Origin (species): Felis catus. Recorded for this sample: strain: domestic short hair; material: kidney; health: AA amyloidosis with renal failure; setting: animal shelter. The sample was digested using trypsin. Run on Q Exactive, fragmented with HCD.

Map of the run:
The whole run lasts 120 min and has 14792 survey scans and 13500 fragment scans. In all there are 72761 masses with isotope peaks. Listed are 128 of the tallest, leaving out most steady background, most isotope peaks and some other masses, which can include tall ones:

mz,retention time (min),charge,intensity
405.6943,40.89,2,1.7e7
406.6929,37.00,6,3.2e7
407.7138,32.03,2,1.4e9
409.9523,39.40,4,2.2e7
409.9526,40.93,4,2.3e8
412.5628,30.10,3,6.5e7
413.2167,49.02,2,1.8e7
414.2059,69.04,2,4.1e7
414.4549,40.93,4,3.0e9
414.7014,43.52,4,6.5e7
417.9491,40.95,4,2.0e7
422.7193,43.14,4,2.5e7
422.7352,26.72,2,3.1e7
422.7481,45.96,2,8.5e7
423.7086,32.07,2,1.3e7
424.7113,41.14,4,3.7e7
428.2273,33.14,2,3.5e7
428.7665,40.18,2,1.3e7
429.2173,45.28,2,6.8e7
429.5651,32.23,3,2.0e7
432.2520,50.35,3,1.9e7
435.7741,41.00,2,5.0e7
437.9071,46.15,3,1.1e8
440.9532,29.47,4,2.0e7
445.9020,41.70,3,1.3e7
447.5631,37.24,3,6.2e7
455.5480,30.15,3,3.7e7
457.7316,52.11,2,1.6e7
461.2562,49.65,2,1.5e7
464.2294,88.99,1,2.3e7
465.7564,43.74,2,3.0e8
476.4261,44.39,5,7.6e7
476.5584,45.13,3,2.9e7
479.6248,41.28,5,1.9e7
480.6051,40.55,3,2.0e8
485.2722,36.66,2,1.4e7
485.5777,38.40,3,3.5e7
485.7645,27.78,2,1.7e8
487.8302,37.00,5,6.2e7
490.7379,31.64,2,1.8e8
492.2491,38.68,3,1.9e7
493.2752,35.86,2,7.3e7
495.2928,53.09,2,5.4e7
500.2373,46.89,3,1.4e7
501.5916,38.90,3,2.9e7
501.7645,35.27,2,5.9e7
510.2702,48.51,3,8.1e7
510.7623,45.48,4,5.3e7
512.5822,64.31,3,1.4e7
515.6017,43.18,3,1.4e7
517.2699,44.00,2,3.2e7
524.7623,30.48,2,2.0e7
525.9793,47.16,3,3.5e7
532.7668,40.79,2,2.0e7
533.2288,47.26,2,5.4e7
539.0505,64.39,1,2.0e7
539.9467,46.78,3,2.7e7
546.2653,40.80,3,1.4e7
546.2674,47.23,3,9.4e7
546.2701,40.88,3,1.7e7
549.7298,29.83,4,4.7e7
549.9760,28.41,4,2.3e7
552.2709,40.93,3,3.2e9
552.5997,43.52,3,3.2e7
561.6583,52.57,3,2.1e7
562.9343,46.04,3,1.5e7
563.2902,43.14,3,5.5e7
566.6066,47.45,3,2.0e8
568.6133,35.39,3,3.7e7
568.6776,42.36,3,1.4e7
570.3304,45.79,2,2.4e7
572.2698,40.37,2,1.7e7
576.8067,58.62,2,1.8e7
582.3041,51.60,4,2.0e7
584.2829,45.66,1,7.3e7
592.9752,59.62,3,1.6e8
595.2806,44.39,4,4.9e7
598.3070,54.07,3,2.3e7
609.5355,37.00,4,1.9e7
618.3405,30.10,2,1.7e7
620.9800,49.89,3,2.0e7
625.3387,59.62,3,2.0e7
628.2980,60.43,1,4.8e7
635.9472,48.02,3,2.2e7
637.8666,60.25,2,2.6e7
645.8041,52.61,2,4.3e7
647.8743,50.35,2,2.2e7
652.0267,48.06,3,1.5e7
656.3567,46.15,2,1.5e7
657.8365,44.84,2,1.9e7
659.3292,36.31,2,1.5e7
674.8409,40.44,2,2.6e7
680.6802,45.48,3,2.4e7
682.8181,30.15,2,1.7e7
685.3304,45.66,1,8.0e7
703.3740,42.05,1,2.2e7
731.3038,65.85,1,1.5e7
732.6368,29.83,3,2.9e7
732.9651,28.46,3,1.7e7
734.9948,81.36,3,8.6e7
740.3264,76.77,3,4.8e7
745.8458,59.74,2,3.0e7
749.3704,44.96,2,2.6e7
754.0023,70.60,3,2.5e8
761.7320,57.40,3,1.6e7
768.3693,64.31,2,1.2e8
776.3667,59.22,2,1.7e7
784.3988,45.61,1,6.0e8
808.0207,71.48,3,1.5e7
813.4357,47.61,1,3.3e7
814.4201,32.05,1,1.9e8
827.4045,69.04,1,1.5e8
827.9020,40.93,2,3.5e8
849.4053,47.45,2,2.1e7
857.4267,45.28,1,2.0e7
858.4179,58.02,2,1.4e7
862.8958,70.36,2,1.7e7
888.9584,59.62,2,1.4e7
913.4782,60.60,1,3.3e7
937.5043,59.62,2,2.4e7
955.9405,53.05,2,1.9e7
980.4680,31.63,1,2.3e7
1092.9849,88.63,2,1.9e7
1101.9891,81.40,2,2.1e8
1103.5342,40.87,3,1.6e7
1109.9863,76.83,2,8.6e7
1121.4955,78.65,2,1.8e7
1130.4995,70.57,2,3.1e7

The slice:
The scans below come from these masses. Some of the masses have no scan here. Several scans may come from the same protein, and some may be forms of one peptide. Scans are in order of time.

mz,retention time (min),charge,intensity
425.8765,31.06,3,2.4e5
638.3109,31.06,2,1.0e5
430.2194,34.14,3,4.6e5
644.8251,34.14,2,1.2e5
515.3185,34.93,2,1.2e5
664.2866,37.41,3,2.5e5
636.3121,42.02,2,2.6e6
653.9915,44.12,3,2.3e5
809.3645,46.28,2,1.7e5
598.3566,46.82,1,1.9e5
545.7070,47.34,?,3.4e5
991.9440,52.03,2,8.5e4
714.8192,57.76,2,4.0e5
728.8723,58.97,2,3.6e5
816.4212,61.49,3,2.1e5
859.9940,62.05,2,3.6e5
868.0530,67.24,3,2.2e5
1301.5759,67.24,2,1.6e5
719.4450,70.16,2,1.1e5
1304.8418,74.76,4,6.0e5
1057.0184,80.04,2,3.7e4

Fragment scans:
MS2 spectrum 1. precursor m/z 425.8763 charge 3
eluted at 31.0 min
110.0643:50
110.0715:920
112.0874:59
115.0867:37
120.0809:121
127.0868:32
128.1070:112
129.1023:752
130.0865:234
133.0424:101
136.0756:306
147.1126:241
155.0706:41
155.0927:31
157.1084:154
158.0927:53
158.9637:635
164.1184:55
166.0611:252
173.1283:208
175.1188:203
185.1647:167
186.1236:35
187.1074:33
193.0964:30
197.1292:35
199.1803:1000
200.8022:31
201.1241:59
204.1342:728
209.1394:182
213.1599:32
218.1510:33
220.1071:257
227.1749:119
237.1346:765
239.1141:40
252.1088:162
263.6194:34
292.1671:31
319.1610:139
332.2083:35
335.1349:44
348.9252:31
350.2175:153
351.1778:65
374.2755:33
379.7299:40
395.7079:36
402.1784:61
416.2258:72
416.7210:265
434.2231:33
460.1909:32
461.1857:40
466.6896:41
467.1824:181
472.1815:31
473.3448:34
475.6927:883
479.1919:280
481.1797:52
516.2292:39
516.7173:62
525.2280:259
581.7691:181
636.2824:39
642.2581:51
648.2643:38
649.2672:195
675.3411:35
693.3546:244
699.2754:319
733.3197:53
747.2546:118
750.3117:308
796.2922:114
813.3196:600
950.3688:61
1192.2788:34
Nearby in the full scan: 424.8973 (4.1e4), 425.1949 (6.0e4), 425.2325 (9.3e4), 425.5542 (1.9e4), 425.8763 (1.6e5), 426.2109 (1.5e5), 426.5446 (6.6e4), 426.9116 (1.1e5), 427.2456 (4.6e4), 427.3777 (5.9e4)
Ions assigned:
  199.1803 a(2)
  110.0715 imm(H)
  475.6927 y(8) 2+
  237.1346 internal-VH
  129.1023 y(1)-H2O
  204.1342 y(2)
  813.3196 y(7)
  699.2754 y(6)
  136.0756 imm(Y)
  479.1919 y(4)
  525.2280 y(9) 2+
  147.1126 y(1)
  130.0865 y(1)-NH3
  209.1394 internal-VH-CO
  467.1824 y(8)-NH3 2+
  581.7691 y(10) 2+
  185.1647 internal-IV-CO
  252.1088 internal-HN
  350.2175 internal-IVH
  319.1610 y(3)
  227.1749 b(2)
  796.2922 y(7)-NH3
  133.0424 imm(C(cam))
  351.1778 internal-VHN
  516.7173 y(9)-NH3 2+
  642.2581 y(5)
  335.1349 internal-NGY
  466.6896 y(8)-H2O 2+
  461.1857 y(4)-H2O
  186.1236 y(2)-H2O
  187.1074 y(2)-NH3
  213.1599 internal-IV
Interpretation: LIVHNGYC(cam)DGK (prob. 99%)

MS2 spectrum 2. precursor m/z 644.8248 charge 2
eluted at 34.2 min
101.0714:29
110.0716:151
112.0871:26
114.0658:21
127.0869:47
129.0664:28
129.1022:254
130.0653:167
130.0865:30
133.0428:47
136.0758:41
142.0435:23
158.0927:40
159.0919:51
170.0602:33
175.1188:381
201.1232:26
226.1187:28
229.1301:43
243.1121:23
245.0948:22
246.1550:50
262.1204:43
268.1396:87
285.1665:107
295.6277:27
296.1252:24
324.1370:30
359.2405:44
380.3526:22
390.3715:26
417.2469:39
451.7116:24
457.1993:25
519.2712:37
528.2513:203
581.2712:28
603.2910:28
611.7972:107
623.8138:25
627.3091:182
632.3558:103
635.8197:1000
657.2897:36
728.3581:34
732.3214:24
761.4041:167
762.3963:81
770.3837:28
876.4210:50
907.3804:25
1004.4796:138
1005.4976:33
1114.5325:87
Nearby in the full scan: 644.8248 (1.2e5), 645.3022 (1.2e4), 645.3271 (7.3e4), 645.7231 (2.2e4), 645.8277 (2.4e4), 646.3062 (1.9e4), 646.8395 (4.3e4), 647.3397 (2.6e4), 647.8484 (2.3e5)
Ions assigned:
  635.8197 prec-H2O 2+
  175.1188 y(1)
  528.2513 b(4)
  761.4041 y(6)
  1004.4796 y(8)
  285.1665 b(2)
  632.3558 y(5)
  268.1396 b(2)-NH3
  1114.5325 b(9)
  876.4210 y(7)
  246.1550 y(2)
  133.0428 imm(C(cam))
  359.2405 y(3)
  229.1301 y(2)-NH3
  158.0927 y(1)-NH3
  519.2712 y(4)
  657.2897 b(5)
  101.0714 a(1)
  770.3837 b(6)
  112.0871 imm(R-NH3)
  457.1993 b(7)-NH3 2+
Interpretation: QRQDELC(cam)LAR (prob. 99%)

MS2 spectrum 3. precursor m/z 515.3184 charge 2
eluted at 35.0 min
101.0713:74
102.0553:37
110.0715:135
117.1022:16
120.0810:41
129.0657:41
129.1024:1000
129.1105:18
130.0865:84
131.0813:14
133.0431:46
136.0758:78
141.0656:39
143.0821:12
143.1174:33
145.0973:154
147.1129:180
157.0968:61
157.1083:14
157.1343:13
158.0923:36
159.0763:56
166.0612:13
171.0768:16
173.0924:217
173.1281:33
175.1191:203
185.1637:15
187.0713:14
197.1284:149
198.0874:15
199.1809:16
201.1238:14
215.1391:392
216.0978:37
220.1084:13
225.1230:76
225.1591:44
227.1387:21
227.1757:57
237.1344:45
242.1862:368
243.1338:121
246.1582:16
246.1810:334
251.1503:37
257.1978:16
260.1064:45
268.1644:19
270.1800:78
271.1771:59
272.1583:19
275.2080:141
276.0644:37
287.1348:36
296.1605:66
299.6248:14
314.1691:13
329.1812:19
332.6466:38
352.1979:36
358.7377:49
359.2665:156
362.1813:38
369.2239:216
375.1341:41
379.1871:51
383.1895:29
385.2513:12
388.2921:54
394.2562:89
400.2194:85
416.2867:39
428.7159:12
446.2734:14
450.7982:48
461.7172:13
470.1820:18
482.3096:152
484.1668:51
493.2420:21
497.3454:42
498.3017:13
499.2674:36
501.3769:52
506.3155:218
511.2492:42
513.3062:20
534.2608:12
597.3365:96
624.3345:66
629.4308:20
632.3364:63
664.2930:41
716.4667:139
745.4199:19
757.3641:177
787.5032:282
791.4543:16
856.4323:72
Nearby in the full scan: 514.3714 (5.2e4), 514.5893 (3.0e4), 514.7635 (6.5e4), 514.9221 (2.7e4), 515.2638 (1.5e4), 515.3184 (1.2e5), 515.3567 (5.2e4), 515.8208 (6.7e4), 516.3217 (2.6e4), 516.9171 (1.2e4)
Ions assigned:
  129.1024 y(1)-H2O
  215.1391 a(2)
  787.5032 y(7)
  506.3155 prec-H2O 2+
  147.1129 y(1)
  275.2080 y(2)
  716.4667 y(6)
  243.1338 b(2)
  394.2562 y(7) 2+
  400.2194 internal-LASQ
  130.0865 y(1)-NH3
  225.1230 b(2)-H2O
  101.0713 imm(Q)
  296.1605 b(3)-H2O
  624.3345 b(6)-H2O
  388.2921 y(3)
  501.3769 y(4)
  358.7377 y(6) 2+
  450.7982 y(8) 2+
  511.2492 b(5)-H2O
  102.0553 a(1)
  287.1348 internal-ASQ
  383.1895 b(4)-H2O
  629.4308 y(5)
  329.1812 internal-SQL
  272.1583 internal-LAS
  257.1978 y(2)-H2O
  314.1691 b(3)
  385.2513 y(7)-H2O 2+
Interpretation: ELASQLIKK (prob. 99%)
Probable co-eluting peptide: HM(ox)ANQQALGELSAR, 3+, precursor 514.59. Ions: y(1) 175.1191, y(2) 246.1582, y(4) 446.2734, b(4) 470.1820, y(6) 632.3364, y(7) 745.4199

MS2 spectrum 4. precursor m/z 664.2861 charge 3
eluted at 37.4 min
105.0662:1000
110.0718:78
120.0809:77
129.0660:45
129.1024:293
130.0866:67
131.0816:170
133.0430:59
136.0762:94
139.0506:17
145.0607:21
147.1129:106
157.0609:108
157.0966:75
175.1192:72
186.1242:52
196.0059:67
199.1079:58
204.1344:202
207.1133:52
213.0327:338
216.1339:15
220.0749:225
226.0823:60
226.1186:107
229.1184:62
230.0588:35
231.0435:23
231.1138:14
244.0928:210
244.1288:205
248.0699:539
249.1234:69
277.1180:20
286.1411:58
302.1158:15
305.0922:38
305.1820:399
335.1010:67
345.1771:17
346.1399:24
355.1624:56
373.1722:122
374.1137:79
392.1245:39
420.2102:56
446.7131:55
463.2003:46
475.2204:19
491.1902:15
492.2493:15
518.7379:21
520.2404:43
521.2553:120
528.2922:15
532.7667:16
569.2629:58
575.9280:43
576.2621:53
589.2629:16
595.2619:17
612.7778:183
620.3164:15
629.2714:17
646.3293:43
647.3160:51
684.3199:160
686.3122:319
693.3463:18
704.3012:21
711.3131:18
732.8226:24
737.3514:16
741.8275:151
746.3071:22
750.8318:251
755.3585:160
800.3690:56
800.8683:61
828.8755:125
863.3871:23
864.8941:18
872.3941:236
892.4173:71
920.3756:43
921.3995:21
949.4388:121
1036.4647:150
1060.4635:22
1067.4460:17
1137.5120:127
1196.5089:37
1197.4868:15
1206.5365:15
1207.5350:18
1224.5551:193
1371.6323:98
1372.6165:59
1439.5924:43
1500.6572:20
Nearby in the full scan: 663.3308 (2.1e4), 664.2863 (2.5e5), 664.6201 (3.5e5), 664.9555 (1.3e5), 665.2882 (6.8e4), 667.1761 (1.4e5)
Ions assigned:
  248.0699 b(2)
  305.1820 y(3)
  686.3122 y(13) 2+
  129.1024 y(1)-H2O
  750.8318 y(14) 2+
  872.3941 y(17) 2+
  220.0749 a(2)
  244.1288 internal-SGV
  204.1344 y(2)
  1224.5551 y(12)
  612.7778 y(12) 2+
  684.3199 y(6)
  755.3585 y(7)
  741.8275 y(14)-H2O 2+
  1036.4647 y(10)
  1137.5120 y(11)
  828.8755 y(16) 2+
  373.1722 internal-SGVE
  949.4388 y(9)
  521.2553 y(5)
  226.1186 internal-SGV-H2O
  147.1129 y(1)
  1371.6323 y(13)
  136.0762 imm(Y)
  374.1137 b(4)-H2O
  110.0718 imm(H)
  120.0809 imm(F)
  157.0966 internal-GV
  892.4173 y(8)
  249.1234 internal-EF-CO
  335.1010 b(3)
  130.0866 y(1)-NH3
  229.1184 internal-VE
  800.8683 y(15) 2+ iso1
  133.0430 imm(C(cam))
  286.1411 internal-GVE
  569.2629 y(11) 2+
  420.2102 y(4)
  800.3690 y(15) 2+
  446.7131 y(8) 2+
  186.1242 y(2)-H2O
  463.2003 a(5)
  392.1245 b(4)
  305.0922 internal-C(cam)SG
  230.0588 b(2)-H2O
  863.3871 y(17)-H2O 2+
  145.0607 internal-SG
  518.7379 y(10) 2+
  277.1180 internal-EF
  1500.6572 y(14)
  475.2204 y(9) 2+
  1207.5350 y(12)-NH3
  737.3514 y(7)-H2O
  1206.5365 y(12)-H2O
  491.1902 b(5)
Interpretation: SC(cam)SGVEFSTSGHAYTDTGK (prob. 99%)

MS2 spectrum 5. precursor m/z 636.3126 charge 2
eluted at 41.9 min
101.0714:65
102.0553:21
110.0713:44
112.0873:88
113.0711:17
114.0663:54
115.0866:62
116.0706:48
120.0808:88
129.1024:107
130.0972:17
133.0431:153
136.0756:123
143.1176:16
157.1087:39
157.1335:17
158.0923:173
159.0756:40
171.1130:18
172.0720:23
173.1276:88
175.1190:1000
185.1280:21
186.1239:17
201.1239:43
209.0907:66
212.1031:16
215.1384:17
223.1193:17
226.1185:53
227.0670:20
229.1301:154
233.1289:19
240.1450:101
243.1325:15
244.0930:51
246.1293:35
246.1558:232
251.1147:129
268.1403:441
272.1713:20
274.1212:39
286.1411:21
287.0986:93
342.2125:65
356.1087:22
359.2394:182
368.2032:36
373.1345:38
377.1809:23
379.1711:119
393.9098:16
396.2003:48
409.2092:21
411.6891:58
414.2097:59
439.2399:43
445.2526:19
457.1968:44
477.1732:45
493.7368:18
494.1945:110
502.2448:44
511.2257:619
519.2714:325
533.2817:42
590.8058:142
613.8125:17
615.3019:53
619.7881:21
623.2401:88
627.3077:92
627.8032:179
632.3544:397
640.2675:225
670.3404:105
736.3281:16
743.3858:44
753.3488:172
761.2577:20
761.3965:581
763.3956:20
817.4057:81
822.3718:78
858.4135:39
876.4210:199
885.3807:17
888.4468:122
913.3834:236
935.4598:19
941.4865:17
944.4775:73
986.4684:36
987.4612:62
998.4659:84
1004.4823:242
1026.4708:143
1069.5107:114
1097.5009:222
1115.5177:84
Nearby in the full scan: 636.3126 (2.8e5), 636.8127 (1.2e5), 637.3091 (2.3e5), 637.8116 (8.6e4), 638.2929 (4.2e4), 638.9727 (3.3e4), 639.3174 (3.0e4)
Against scan 2, this peptide measures about 17.02 Da lighter. Shared peaks include scan 2's y(1), y(2), y(3), y(4), y(5), y(6), y(7) and y(8). Moved by the same mass: scan 2's b(2) to 268.1403, b(4) to 511.2257, b(5) to 640.2675, b(6) to 753.3488, b(9) to 1097.5009.
Ions assigned:
  175.1190 y(1)
  511.2257 b(4)
  761.3965 y(6)
  268.1403 b(2)
  632.3544 y(5)
  519.2714 y(4)
  1004.4823 y(8)
  913.3834 b(7)
  246.1558 y(2)
  640.2675 b(5)
  1097.5009 b(9)
  876.4210 y(7)
  359.2394 y(3)
  627.8032 prec-NH3 2+
  158.0923 y(1)-NH3
  753.3488 b(6)
  229.1301 y(2)-NH3
  133.0431 imm(C(cam))
  1026.4708 b(8)
  251.1147 b(2)-NH3
  379.1711 b(3)-NH3
  1069.5107 a(9)
  494.1945 b(4)-NH3
  240.1450 a(2)
  627.3077 prec-H2O 2+
  112.0873 imm(R-NH3)
  623.2401 b(5)-NH3
  998.4659 a(8)
  342.2125 y(3)-NH3
  101.0714 imm(Q)
  987.4612 y(8)-NH3
  244.0930 internal-QD
  396.2003 b(3)
  743.3858 y(6)-H2O
  457.1968 b(7) 2+
  502.2448 y(4)-NH3
  858.4135 y(7)-H2O
  157.1087 y(1)-H2O
  274.1212 internal-LC(cam)
  373.1345 internal-QDE
  986.4684 y(8)-H2O
  368.2032 a(3)
  246.1293 internal-LC(cam)-CO
  377.1809 b(6) 2+
  102.0553 imm(E)
  185.1280 internal-LA
  493.7368 y(8)-H2O 2+
  157.1335 internal-LA-CO
  215.1384 internal-EL-CO
  736.3281 b(6)-NH3
  243.1325 internal-EL
Interpretation: (pyro)-QRQDELC(cam)LAR (prob. 99%)

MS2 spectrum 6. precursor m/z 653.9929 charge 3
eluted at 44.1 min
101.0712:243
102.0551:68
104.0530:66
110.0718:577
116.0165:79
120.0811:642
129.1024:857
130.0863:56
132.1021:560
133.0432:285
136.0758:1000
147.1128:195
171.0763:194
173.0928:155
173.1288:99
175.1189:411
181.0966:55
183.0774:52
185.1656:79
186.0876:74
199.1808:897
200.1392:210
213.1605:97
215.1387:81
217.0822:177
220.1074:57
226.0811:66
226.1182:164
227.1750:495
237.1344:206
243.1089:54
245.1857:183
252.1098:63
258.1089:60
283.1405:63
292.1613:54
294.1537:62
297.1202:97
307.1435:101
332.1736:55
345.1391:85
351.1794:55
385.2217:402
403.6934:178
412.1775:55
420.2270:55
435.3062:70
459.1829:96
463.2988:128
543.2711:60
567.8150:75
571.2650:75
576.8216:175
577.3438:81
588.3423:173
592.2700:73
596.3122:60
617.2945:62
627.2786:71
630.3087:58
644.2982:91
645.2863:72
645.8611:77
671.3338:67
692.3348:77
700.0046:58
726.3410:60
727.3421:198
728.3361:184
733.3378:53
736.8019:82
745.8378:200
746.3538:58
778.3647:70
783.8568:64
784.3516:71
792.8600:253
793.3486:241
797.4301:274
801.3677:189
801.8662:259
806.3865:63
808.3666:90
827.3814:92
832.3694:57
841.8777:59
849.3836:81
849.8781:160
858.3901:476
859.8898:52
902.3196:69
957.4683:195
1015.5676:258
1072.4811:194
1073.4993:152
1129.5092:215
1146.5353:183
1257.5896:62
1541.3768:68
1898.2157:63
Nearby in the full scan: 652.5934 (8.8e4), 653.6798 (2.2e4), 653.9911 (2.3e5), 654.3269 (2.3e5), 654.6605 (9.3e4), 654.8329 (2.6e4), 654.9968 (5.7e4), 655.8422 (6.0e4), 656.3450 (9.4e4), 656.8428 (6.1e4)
Ions assigned:
  136.0758 imm(Y)
  199.1808 a(2)
  110.0718 imm(H)
  132.1021 y(1)
  227.1750 b(2)
  858.3901 b(15) 2+
  133.0432 imm(C(cam))
  797.4301 b(7)
  801.8662 b(14) 2+ iso1
  792.8600 b(14)-NH3 2+
  101.0712 imm(Q)
  1129.5092 b(10)
  957.4683 b(8)
  1072.4811 b(9)
  801.3677 b(14) 2+
  728.3361 b(13)-H2O 2+
  245.1857 y(2)
  849.8781 b(15)-NH3 2+
  463.2988 b(4)
  459.1829 internal-SEQN
  345.1391 internal-SEQ
  577.3438 b(5)
  849.3836 b(15)-H2O 2+
  435.3062 a(4)
  102.0551 imm(E)
  1257.5896 b(11)
  351.1794 internal-VHN
Interpretation: LIVHNGYC(cam)DGKSEQNIL (prob. 99%)

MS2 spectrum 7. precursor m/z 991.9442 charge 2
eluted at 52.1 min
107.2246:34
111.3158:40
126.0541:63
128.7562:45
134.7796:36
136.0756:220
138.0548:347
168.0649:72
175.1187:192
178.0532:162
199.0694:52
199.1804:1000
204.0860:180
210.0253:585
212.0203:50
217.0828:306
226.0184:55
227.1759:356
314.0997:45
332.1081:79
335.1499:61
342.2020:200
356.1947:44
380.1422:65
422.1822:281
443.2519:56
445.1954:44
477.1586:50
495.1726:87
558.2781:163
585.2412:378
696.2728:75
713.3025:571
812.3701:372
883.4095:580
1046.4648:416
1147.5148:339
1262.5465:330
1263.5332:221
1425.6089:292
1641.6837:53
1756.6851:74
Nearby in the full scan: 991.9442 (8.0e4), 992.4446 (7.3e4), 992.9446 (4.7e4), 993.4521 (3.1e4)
Ions assigned:
  199.1804 a(2)
  883.4095 y(7)
  713.3025 y(5)
  1046.4648 y(8)
  585.2412 y(4)
  812.3701 y(6)
  227.1759 b(2)
  1147.5148 y(9)
  1262.5465 y(10)
  217.0828 internal-DT
  1425.6089 y(11)
  422.1822 y(3)
  136.0756 imm(Y)
  342.2020 b(3)
  175.1187 y(1)
  558.2781 b(5)
  495.1726 internal-DTDY
  332.1081 internal-DTD
  696.2728 y(5)-NH3
  380.1422 internal-TDY
  335.1499 y(2)
  443.2519 b(4)
  1641.6837 y(13)
  199.0694 internal-DT-H2O
  314.0997 internal-DTD-H2O
  445.1954 internal-IDTD
Interpretation: IIDTDYDTYAVQYSC(cam)R (prob. 99%)

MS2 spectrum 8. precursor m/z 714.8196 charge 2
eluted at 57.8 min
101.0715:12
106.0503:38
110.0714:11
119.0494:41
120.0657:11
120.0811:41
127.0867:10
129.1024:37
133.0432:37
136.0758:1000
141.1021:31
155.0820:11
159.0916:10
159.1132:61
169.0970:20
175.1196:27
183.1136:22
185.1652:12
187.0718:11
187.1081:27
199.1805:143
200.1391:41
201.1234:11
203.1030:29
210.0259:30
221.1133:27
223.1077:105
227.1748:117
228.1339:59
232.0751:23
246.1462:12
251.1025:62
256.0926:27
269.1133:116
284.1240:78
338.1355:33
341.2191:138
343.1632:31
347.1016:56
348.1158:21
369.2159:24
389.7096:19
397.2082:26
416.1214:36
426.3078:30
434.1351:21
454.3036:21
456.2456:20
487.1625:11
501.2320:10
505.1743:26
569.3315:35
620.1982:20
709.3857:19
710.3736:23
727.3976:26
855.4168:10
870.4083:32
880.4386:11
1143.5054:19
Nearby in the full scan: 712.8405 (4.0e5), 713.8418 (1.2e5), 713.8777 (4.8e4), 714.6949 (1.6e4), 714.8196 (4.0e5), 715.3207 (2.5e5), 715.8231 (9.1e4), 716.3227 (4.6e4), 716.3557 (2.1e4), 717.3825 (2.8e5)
Ions assigned:
  136.0758 imm(Y)
  199.1805 a(2)
  341.2191 b(3)
  227.1748 b(2)
  269.1133 y(2)
  251.1025 y(2)-H2O
  228.1339 internal-LN
  347.1016 internal-C(cam)AD
  200.1391 internal-LN-CO
  106.0503 y(1)
  133.0432 imm(C(cam))
  569.3315 b(5)
  338.1355 y(3)-H2O
  870.4083 b(8)-NH3
  343.1632 internal-NLD
  426.3078 a(4)
  727.3976 b(7)
  232.0751 internal-C(cam)A
  710.3736 b(7)-NH3
  434.1351 internal-DGTC(cam)
  454.3036 b(4)
  456.2456 internal-LNLD
  709.3857 b(7)-H2O
  1143.5054 b(11)-NH3
  187.0718 internal-AD
Interpretation: LLNLDGTC(cam)ADSYS (prob. 99%)

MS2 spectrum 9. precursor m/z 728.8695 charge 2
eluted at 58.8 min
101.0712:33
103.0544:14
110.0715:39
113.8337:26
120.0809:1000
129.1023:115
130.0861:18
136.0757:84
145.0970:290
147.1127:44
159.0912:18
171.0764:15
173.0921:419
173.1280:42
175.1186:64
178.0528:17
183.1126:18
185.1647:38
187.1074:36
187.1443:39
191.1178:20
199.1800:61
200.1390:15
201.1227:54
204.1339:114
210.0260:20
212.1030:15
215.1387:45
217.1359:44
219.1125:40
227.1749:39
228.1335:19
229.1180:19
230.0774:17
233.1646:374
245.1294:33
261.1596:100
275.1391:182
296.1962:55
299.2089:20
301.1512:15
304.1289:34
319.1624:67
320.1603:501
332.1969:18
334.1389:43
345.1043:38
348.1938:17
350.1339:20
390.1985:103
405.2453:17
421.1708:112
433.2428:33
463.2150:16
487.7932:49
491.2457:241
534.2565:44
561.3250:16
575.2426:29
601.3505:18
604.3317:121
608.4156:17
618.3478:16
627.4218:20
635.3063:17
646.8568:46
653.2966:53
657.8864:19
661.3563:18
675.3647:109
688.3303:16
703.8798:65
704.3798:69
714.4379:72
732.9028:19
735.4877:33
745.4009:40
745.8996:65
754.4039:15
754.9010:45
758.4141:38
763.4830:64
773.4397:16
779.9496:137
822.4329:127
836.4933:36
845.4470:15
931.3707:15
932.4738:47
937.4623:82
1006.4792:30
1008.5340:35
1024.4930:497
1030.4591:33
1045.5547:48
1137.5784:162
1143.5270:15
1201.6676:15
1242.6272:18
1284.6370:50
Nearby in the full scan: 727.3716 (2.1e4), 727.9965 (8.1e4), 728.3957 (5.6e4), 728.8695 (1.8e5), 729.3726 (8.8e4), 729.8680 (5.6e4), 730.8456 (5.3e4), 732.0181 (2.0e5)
Ions assigned:
  120.0809 imm(F)
  320.1603 b(3)
  1024.4930 y(10)
  173.0921 b(2)
  233.1646 internal-FI-CO
  145.0970 a(2)
  491.2457 y(5)
  1137.5784 y(11)
  822.4329 y(8)
  604.3317 y(6)
  129.1023 y(1)-H2O
  204.1339 y(2)
  421.1708 internal-SDFA
  675.3647 y(7)
  390.1985 y(4)
  261.1596 internal-FI
  937.4623 y(9)
  319.1624 y(3)
  201.1227 internal-IS
  1284.6370 y(12)
  215.1387 internal-IT
  147.1127 y(1)
  334.1389 internal-DFA
  173.1280 internal-IS-CO
  219.1125 internal-AF
  187.1443 internal-IT-CO
  187.1074 y(2)-NH3
  433.2428 b(4)
  1006.4792 y(10)-H2O
  191.1178 internal-AF-CO
  350.1339 internal-SDF
  183.1126 internal-IS-H2O
  332.1969 internal-AFI
  130.0861 y(1)-NH3
  635.3063 b(6)
  348.1938 internal-FIS
  463.2150 internal-FISD
  301.1512 y(3)-H2O
Interpretation: TAFISDFAITADGK (prob. 99%)

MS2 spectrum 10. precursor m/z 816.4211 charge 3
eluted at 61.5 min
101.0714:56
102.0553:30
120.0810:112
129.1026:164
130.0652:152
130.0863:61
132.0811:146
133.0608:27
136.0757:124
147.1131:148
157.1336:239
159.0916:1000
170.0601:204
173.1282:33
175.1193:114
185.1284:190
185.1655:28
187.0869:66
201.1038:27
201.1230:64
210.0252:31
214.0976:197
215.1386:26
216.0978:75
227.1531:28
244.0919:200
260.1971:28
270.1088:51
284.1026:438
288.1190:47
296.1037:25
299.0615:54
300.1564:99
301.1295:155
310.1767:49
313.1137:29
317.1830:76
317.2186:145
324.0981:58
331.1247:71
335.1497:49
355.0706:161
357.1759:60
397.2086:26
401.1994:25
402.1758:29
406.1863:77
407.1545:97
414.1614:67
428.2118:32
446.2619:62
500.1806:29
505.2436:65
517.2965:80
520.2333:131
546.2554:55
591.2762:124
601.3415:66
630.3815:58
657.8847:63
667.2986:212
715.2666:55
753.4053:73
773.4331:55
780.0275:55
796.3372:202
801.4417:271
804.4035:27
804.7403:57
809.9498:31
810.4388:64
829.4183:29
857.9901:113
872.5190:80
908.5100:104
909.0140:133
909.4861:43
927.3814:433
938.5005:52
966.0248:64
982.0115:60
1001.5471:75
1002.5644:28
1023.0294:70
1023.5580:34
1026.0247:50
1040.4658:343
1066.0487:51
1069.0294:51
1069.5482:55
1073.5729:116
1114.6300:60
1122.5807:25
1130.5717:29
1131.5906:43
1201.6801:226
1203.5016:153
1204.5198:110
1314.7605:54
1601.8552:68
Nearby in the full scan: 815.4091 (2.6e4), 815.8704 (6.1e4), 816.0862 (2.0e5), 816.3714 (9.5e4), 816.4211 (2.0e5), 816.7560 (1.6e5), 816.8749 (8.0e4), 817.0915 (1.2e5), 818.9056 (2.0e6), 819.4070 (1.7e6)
Ions assigned:
  159.0916 imm(W)
  284.1026 b(2)-NH3
  801.4417 y(15) 2+
  1201.6801 y(11)
  129.1026 y(1)-H2O
  301.1295 b(2)
  147.1131 y(1)
  317.2186 y(3)
  909.0140 y(17) 2+ iso1
  1073.5729 y(20) 2+
  857.9901 y(16) 2+
  908.5100 y(17) 2+
  300.1564 internal-EGL
  872.5190 y(8)
  517.2965 y(5)
  1001.5471 y(9)
  331.1247 internal-NTD
  1023.0294 y(19) 2+
  1601.8552 y(15)
  601.3415 y(11) 2+
  657.8847 y(12) 2+
  446.2619 y(4)
  130.0863 y(1)-NH3
  357.1759 internal-LEN
  1114.6300 y(10)
  630.3815 y(6)
  715.2666 b(6)-NH3
  1314.7605 y(12)
  270.1088 internal-GTE-H2O
  288.1190 internal-GTE
  102.0553 imm(E)
  1130.5717 y(21) 2+
  402.1758 b(3)
  313.1137 internal-NTD-H2O
  500.1806 b(4)-NH3
  260.1971 y(2)
  401.1994 internal-LGTE
Interpretation: WNTDNTLGTEISLENKLAEGLK selected as M+1 (prob. 99%)

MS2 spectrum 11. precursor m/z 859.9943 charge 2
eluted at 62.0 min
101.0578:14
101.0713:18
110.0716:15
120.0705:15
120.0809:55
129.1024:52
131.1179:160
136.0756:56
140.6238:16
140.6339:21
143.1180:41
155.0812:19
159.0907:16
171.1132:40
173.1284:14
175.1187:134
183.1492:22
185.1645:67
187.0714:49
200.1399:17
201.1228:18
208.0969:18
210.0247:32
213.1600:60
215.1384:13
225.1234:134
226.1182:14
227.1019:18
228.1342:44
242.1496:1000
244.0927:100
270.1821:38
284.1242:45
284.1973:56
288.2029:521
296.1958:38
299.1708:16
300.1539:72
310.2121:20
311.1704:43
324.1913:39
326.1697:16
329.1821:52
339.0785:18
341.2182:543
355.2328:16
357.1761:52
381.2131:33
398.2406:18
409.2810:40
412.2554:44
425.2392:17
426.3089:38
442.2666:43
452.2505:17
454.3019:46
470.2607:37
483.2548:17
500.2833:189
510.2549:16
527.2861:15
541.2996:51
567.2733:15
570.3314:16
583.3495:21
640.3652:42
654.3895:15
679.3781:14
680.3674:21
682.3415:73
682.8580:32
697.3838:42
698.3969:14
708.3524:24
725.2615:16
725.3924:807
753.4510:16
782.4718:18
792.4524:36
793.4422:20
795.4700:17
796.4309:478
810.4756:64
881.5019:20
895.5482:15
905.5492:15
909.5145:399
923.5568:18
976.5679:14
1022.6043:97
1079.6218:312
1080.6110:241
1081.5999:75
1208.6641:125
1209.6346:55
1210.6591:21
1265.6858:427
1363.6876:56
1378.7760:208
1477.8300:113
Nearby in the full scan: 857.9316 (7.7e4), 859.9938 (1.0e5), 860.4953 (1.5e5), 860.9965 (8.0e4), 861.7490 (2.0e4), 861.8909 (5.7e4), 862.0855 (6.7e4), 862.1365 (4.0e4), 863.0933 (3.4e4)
Ions assigned:
  242.1496 b(2)
  725.3924 y(6)
  341.2182 b(3)
  288.2029 y(2)
  796.4309 y(7)
  1265.6858 y(12)
  909.5145 y(8)
  1079.6218 y(10)
  1378.7760 y(13)
  500.2833 y(4)
  225.1234 b(2)-NH3
  175.1187 y(1)
  1208.6641 y(11)
  1477.8300 y(14)
  244.0927 internal-GEG
  1022.6043 y(9)
  300.1539 internal-LGE
  185.1645 internal-VL-CO
  810.4756 b(8)
  213.1600 internal-VL
  284.1973 internal-GLL
  357.1761 internal-LGEG
  187.0714 internal-GE
  454.3019 b(4)
  228.1342 internal-QV
  697.3838 b(7)
  640.3652 b(6)
  143.1180 internal-LG-CO
  171.1132 internal-LG
  324.1913 b(3)-NH3
  270.1821 internal-VLG
  426.3089 a(4)
  680.3674 b(7)-NH3
  793.4422 b(8)-NH3
  782.4718 a(8)
  398.2406 internal-QVLG
  923.5568 b(9)
  101.0713 imm(Q)
  200.1399 internal-QV-CO
  483.2548 y(4)-NH3
  355.2328 internal-GLLA
  326.1697 internal-PDL
  905.5492 b(9)-H2O
  679.3781 b(7)-H2O
  226.1182 internal-PQ
Interpretation: LQVLGEGLLAPQPDLR (prob. 99%)

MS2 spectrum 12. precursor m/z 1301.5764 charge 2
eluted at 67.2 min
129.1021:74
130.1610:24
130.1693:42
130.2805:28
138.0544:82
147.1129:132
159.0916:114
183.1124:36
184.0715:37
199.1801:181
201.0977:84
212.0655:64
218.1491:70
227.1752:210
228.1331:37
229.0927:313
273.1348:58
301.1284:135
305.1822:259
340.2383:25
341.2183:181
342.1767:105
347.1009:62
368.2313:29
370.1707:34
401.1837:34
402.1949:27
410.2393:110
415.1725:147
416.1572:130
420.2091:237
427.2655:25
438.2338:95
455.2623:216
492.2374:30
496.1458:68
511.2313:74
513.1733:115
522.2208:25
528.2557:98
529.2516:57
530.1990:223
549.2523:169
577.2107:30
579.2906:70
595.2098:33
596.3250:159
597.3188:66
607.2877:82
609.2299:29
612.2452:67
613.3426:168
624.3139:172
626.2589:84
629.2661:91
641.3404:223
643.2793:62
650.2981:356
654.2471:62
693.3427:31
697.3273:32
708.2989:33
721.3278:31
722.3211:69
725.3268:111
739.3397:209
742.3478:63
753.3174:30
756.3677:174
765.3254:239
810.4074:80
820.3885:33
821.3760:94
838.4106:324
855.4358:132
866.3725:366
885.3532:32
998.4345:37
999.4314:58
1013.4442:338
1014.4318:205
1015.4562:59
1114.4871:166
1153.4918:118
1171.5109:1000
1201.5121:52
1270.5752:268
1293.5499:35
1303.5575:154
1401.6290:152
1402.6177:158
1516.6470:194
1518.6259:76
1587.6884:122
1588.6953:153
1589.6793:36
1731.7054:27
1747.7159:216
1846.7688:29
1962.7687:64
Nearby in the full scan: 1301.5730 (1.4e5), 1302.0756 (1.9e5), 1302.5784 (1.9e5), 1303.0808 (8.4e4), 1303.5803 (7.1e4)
Ions assigned:
  1171.5109 y(11)
  866.3725 y(8)
  650.2981 y(6)
  1013.4442 y(9)
  838.4106 b(7)-NH3
  229.0927 internal-NN
  1270.5752 y(12)
  305.1822 y(3)
  765.3254 y(7)
  420.2091 y(4)
  641.3404 b(5)
  530.1990 internal-NNWD
  455.2623 b(4)
  1747.7159 y(16)
  227.1752 b(2)
  739.3397 b(6)-NH3
  1516.6470 y(14)
  199.1801 a(2)
  341.2183 b(3)
  756.3677 b(6)
  624.3139 b(5)-NH3
  549.2523 y(5)
  613.3426 a(5)
  1114.4871 y(10)
  1588.6953 y(15) iso1
  1401.6290 y(13)
  415.1725 internal-NNW
  301.1284 internal-NW
  855.4358 b(7)
  147.1129 y(1)
  416.1572 internal-NWD
  1587.6884 y(15)
  1153.4918 y(11)-H2O
  159.0916 imm(W)
  342.1767 internal-LNN
  528.2557 internal-LNNW
  438.2338 b(4)-NH3
  201.0977 internal-NN-CO
  129.1021 y(1)-H2O
  218.1491 y(2)
  347.1009 internal-C(cam)AD
  273.1348 internal-NW-CO
  228.1331 internal-LN
  998.4345 b(8)-NH3
  401.1837 internal-WDV
  1846.7688 y(17)
  402.1949 y(4)-H2O
  427.2655 a(4)
Interpretation: LLNNWDVC(cam)ADMVGTFTDTEDSAK (prob. 99%)

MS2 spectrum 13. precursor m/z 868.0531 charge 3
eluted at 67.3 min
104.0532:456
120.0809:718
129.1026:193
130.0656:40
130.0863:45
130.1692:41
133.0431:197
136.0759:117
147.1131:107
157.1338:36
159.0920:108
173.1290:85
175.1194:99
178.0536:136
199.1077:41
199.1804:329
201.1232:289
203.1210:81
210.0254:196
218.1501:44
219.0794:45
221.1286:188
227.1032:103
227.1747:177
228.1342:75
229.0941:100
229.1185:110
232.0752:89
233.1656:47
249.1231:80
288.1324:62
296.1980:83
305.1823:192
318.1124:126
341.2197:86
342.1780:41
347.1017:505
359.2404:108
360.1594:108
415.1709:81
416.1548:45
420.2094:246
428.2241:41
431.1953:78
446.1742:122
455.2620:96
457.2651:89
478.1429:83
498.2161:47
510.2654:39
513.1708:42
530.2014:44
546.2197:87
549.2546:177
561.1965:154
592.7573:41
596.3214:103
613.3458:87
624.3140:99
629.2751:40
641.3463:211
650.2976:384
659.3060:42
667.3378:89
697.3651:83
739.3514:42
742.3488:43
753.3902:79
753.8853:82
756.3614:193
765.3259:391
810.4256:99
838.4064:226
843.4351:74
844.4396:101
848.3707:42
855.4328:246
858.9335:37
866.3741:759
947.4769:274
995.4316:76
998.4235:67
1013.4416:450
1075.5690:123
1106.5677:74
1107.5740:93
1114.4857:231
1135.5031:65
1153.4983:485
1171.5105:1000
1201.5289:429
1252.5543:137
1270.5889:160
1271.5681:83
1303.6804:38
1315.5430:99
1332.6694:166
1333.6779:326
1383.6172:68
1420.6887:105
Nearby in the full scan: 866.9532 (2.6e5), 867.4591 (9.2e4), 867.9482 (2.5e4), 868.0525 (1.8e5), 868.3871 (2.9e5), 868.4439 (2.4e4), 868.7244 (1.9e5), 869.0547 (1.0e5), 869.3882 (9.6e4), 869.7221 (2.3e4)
The same neutral mass as scan 12, in a different charge state and at about the same time. Shared peaks include scan 12's y(5), y(6), y(7), y(8), y(9), y(10), y(11) and y(12).
Ions assigned:
  1171.5105 y(11)
  866.3741 y(8)
  120.0809 imm(F)
  347.1017 internal-C(cam)AD
  1153.4983 y(11)-H2O
  104.0532 imm(M)
  1013.4416 y(9)
  1201.5289 b(10)
  765.3259 y(7)
  650.2976 y(6)
  199.1804 a(2)
  201.1232 y(2)-NH3
  855.4328 b(7)
  420.2094 y(4)
  1114.4857 y(10)
  838.4064 b(7)-NH3
  641.3463 b(5)
  133.0431 imm(C(cam))
  129.1026 y(1)-H2O
  756.3614 b(6)
  305.1823 y(3)
  221.1286 internal-TF-CO
  227.1747 b(2)
  549.2546 y(5)
  1270.5889 y(12)
  318.1124 internal-ADM
  446.1742 internal-DVC(cam)A
  159.0920 imm(W)
  147.1131 y(1)
  229.0941 internal-NN
  1315.5430 b(11)-NH3
  624.3140 b(5)-NH3
  455.2620 b(4)
  232.0752 internal-C(cam)A
  613.3458 a(5)
  341.2197 b(3)
  478.1429 internal-C(cam)ADM
  415.1709 internal-NNW
  249.1231 internal-TF
  995.4316 y(9)-H2O
  228.1342 internal-LN
  1383.6172 y(13)-H2O
  498.2161 y(9)-H2O 2+
  130.0863 y(1)-NH3
  416.1548 internal-NWD
  530.2014 internal-NNWD
  218.1501 y(2)
  848.3707 y(8)-H2O
  342.1780 internal-LNN
Interpretation: LLNNWDVC(cam)ADMVGTFTDTEDSAK (prob. 99%)

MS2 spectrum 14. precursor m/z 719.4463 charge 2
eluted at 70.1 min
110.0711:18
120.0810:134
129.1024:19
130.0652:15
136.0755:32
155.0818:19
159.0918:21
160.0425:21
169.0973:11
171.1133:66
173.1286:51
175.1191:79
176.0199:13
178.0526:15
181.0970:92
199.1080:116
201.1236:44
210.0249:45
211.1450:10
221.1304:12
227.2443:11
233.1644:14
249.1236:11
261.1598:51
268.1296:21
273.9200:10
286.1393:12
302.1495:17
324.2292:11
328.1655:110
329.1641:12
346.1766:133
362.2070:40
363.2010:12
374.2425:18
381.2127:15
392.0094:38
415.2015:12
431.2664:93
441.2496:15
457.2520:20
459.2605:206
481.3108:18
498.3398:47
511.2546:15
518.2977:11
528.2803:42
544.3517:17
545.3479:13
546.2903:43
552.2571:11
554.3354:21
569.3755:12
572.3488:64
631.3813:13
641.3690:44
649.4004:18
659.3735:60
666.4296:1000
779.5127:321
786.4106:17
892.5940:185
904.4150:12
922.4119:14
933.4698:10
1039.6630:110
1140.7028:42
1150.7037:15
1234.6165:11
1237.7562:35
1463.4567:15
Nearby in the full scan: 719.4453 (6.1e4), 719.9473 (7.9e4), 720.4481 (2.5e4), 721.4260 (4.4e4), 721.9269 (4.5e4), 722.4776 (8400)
Ions assigned:
  666.4296 y(6)
  779.5127 y(7)
  459.2605 internal-PTFL
  892.5940 y(8)
  120.0810 imm(F)
  346.1766 internal-PTF
  199.1080 internal-PT
  1039.6630 y(9)
  328.1655 internal-PTF-H2O
  181.0970 internal-PT-H2O
  175.1191 y(1)
  171.1133 internal-PT-CO
  659.3735 b(6)
  261.1598 internal-FL
  173.1286 a(2)
  498.3398 y(4)
  641.3690 b(6)-H2O
  201.1236 b(2)
  546.2903 b(5)
  528.2803 b(5)-H2O
  1140.7028 y(10)
  362.2070 internal-TFL
  1237.7562 y(11)
  268.1296 internal-SPT-H2O
  481.3108 y(4)-NH3
  649.4004 y(6)-NH3
  374.2425 internal-FLL
  381.2127 b(4)-H2O
  233.1644 internal-FL-CO
  631.3813 a(6)
  569.3755 y(5)
  286.1393 internal-SPT
  324.2292 internal-LLP
  518.2977 a(5)
  249.1236 internal-TF
  169.0973 internal-PA
  211.1450 internal-LP
Interpretation: LSPTFLLPAPLLR (prob. 99%)

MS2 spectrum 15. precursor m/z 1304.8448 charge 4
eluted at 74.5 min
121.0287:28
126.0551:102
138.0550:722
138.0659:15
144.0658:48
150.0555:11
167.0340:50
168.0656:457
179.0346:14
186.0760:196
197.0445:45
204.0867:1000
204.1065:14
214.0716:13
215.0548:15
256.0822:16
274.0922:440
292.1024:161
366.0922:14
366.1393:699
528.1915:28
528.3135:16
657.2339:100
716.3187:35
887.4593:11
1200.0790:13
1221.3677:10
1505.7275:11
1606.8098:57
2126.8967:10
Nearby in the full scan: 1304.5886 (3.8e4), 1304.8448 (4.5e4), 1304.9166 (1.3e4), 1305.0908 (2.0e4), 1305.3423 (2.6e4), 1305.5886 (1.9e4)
Ions assigned: none made
Interpretation: unknown

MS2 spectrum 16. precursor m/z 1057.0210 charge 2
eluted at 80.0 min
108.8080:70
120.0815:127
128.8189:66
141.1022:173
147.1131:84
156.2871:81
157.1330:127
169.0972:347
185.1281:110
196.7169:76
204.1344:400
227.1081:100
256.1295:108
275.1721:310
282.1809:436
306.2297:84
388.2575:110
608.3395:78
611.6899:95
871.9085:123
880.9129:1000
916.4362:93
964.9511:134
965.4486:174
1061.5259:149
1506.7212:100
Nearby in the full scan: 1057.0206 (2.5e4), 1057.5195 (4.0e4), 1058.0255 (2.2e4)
Ions assigned:
  880.9129 y(15) 2+
  282.1809 b(3)
  204.1344 y(2)
  169.0972 internal-PA
  275.1721 y(3)
  965.4486 y(17) 2+ iso1
  141.1022 internal-PA-CO
  1061.5259 y(9)
  964.9511 y(17) 2+
  157.1330 a(2)
  120.0815 imm(F)
  871.9085 y(15)-H2O 2+
  388.2575 y(4)
  185.1281 b(2)
  256.1295 internal-PGT
  916.4362 y(16) 2+
  147.1131 y(1)
  608.3395 b(7)
Interpretation: ALPAPGTWEEYFESFLAGK (prob. 99%)

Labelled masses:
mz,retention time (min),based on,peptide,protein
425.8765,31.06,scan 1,LIVHNGYC(cam)DGK,RBP4
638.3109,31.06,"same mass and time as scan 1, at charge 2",LIVHNGYC(cam)DGK,RBP4
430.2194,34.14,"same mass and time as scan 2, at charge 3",QRQDELC(cam)LAR,RBP4
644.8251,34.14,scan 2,QRQDELC(cam)LAR,RBP4
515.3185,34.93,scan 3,ELASQLIKK,ITIH1
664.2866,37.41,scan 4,SC(cam)SGVEFSTSGHAYTDTGK,VDAC3
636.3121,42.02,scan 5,(pyro)-QRQDELC(cam)LAR,RBP4
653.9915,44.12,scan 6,LIVHNGYC(cam)DGKSEQNIL,RBP4
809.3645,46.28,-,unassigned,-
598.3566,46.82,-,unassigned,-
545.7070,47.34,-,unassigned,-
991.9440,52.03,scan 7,IIDTDYDTYAVQYSC(cam)R,RBP4
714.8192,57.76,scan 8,LLNLDGTC(cam)ADSYS,RBP4
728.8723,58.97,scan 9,TAFISDFAITADGK,ITIH1
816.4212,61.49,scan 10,WNTDNTLGTEISLENKLAEGLK selected as M+1,VDAC3
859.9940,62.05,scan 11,LQVLGEGLLAPQPDLR,LRG1
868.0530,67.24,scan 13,LLNNWDVC(cam)ADMVGTFTDTEDSAK,RBP4
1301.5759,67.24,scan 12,LLNNWDVC(cam)ADMVGTFTDTEDSAK,RBP4
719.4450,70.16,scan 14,LSPTFLLPAPLLR,LRG1
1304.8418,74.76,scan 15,unassigned,-
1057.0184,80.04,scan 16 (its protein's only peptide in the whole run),ALPAPGTWEEYFESFLAGK,SULT1C4 (rests on one peptide)

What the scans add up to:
- Scans 1, 2, 5, 6, 7, 8, 12 and 13: 6 peptides of Retinol binding protein 4 (RBP4, M5AXY1). These scans cover residues 81-103, 124-152, 172-181 and 185-201 of its 201 residues.
- Scans 3 and 9: 2 peptides of Inter-alpha-trypsin inhibitor heavy chain H1 (ITIH1, A0ABI8AD18). These scans cover residues 93-106 and 214-222 of its 910 residues.
- Scans 4 and 10: 2 peptides of Non-selective voltage-gated ion channel VDAC3 (VDAC3, A0ABI7ZET3). These scans cover residues 35-53 and 75-96 of its 315 residues.
- Scans 11 and 14: 2 peptides of LRRCT domain-containing protein (LRG1, A0ABI8ARC5). These scans cover residues 181-193 and 298-313 of its 420 residues.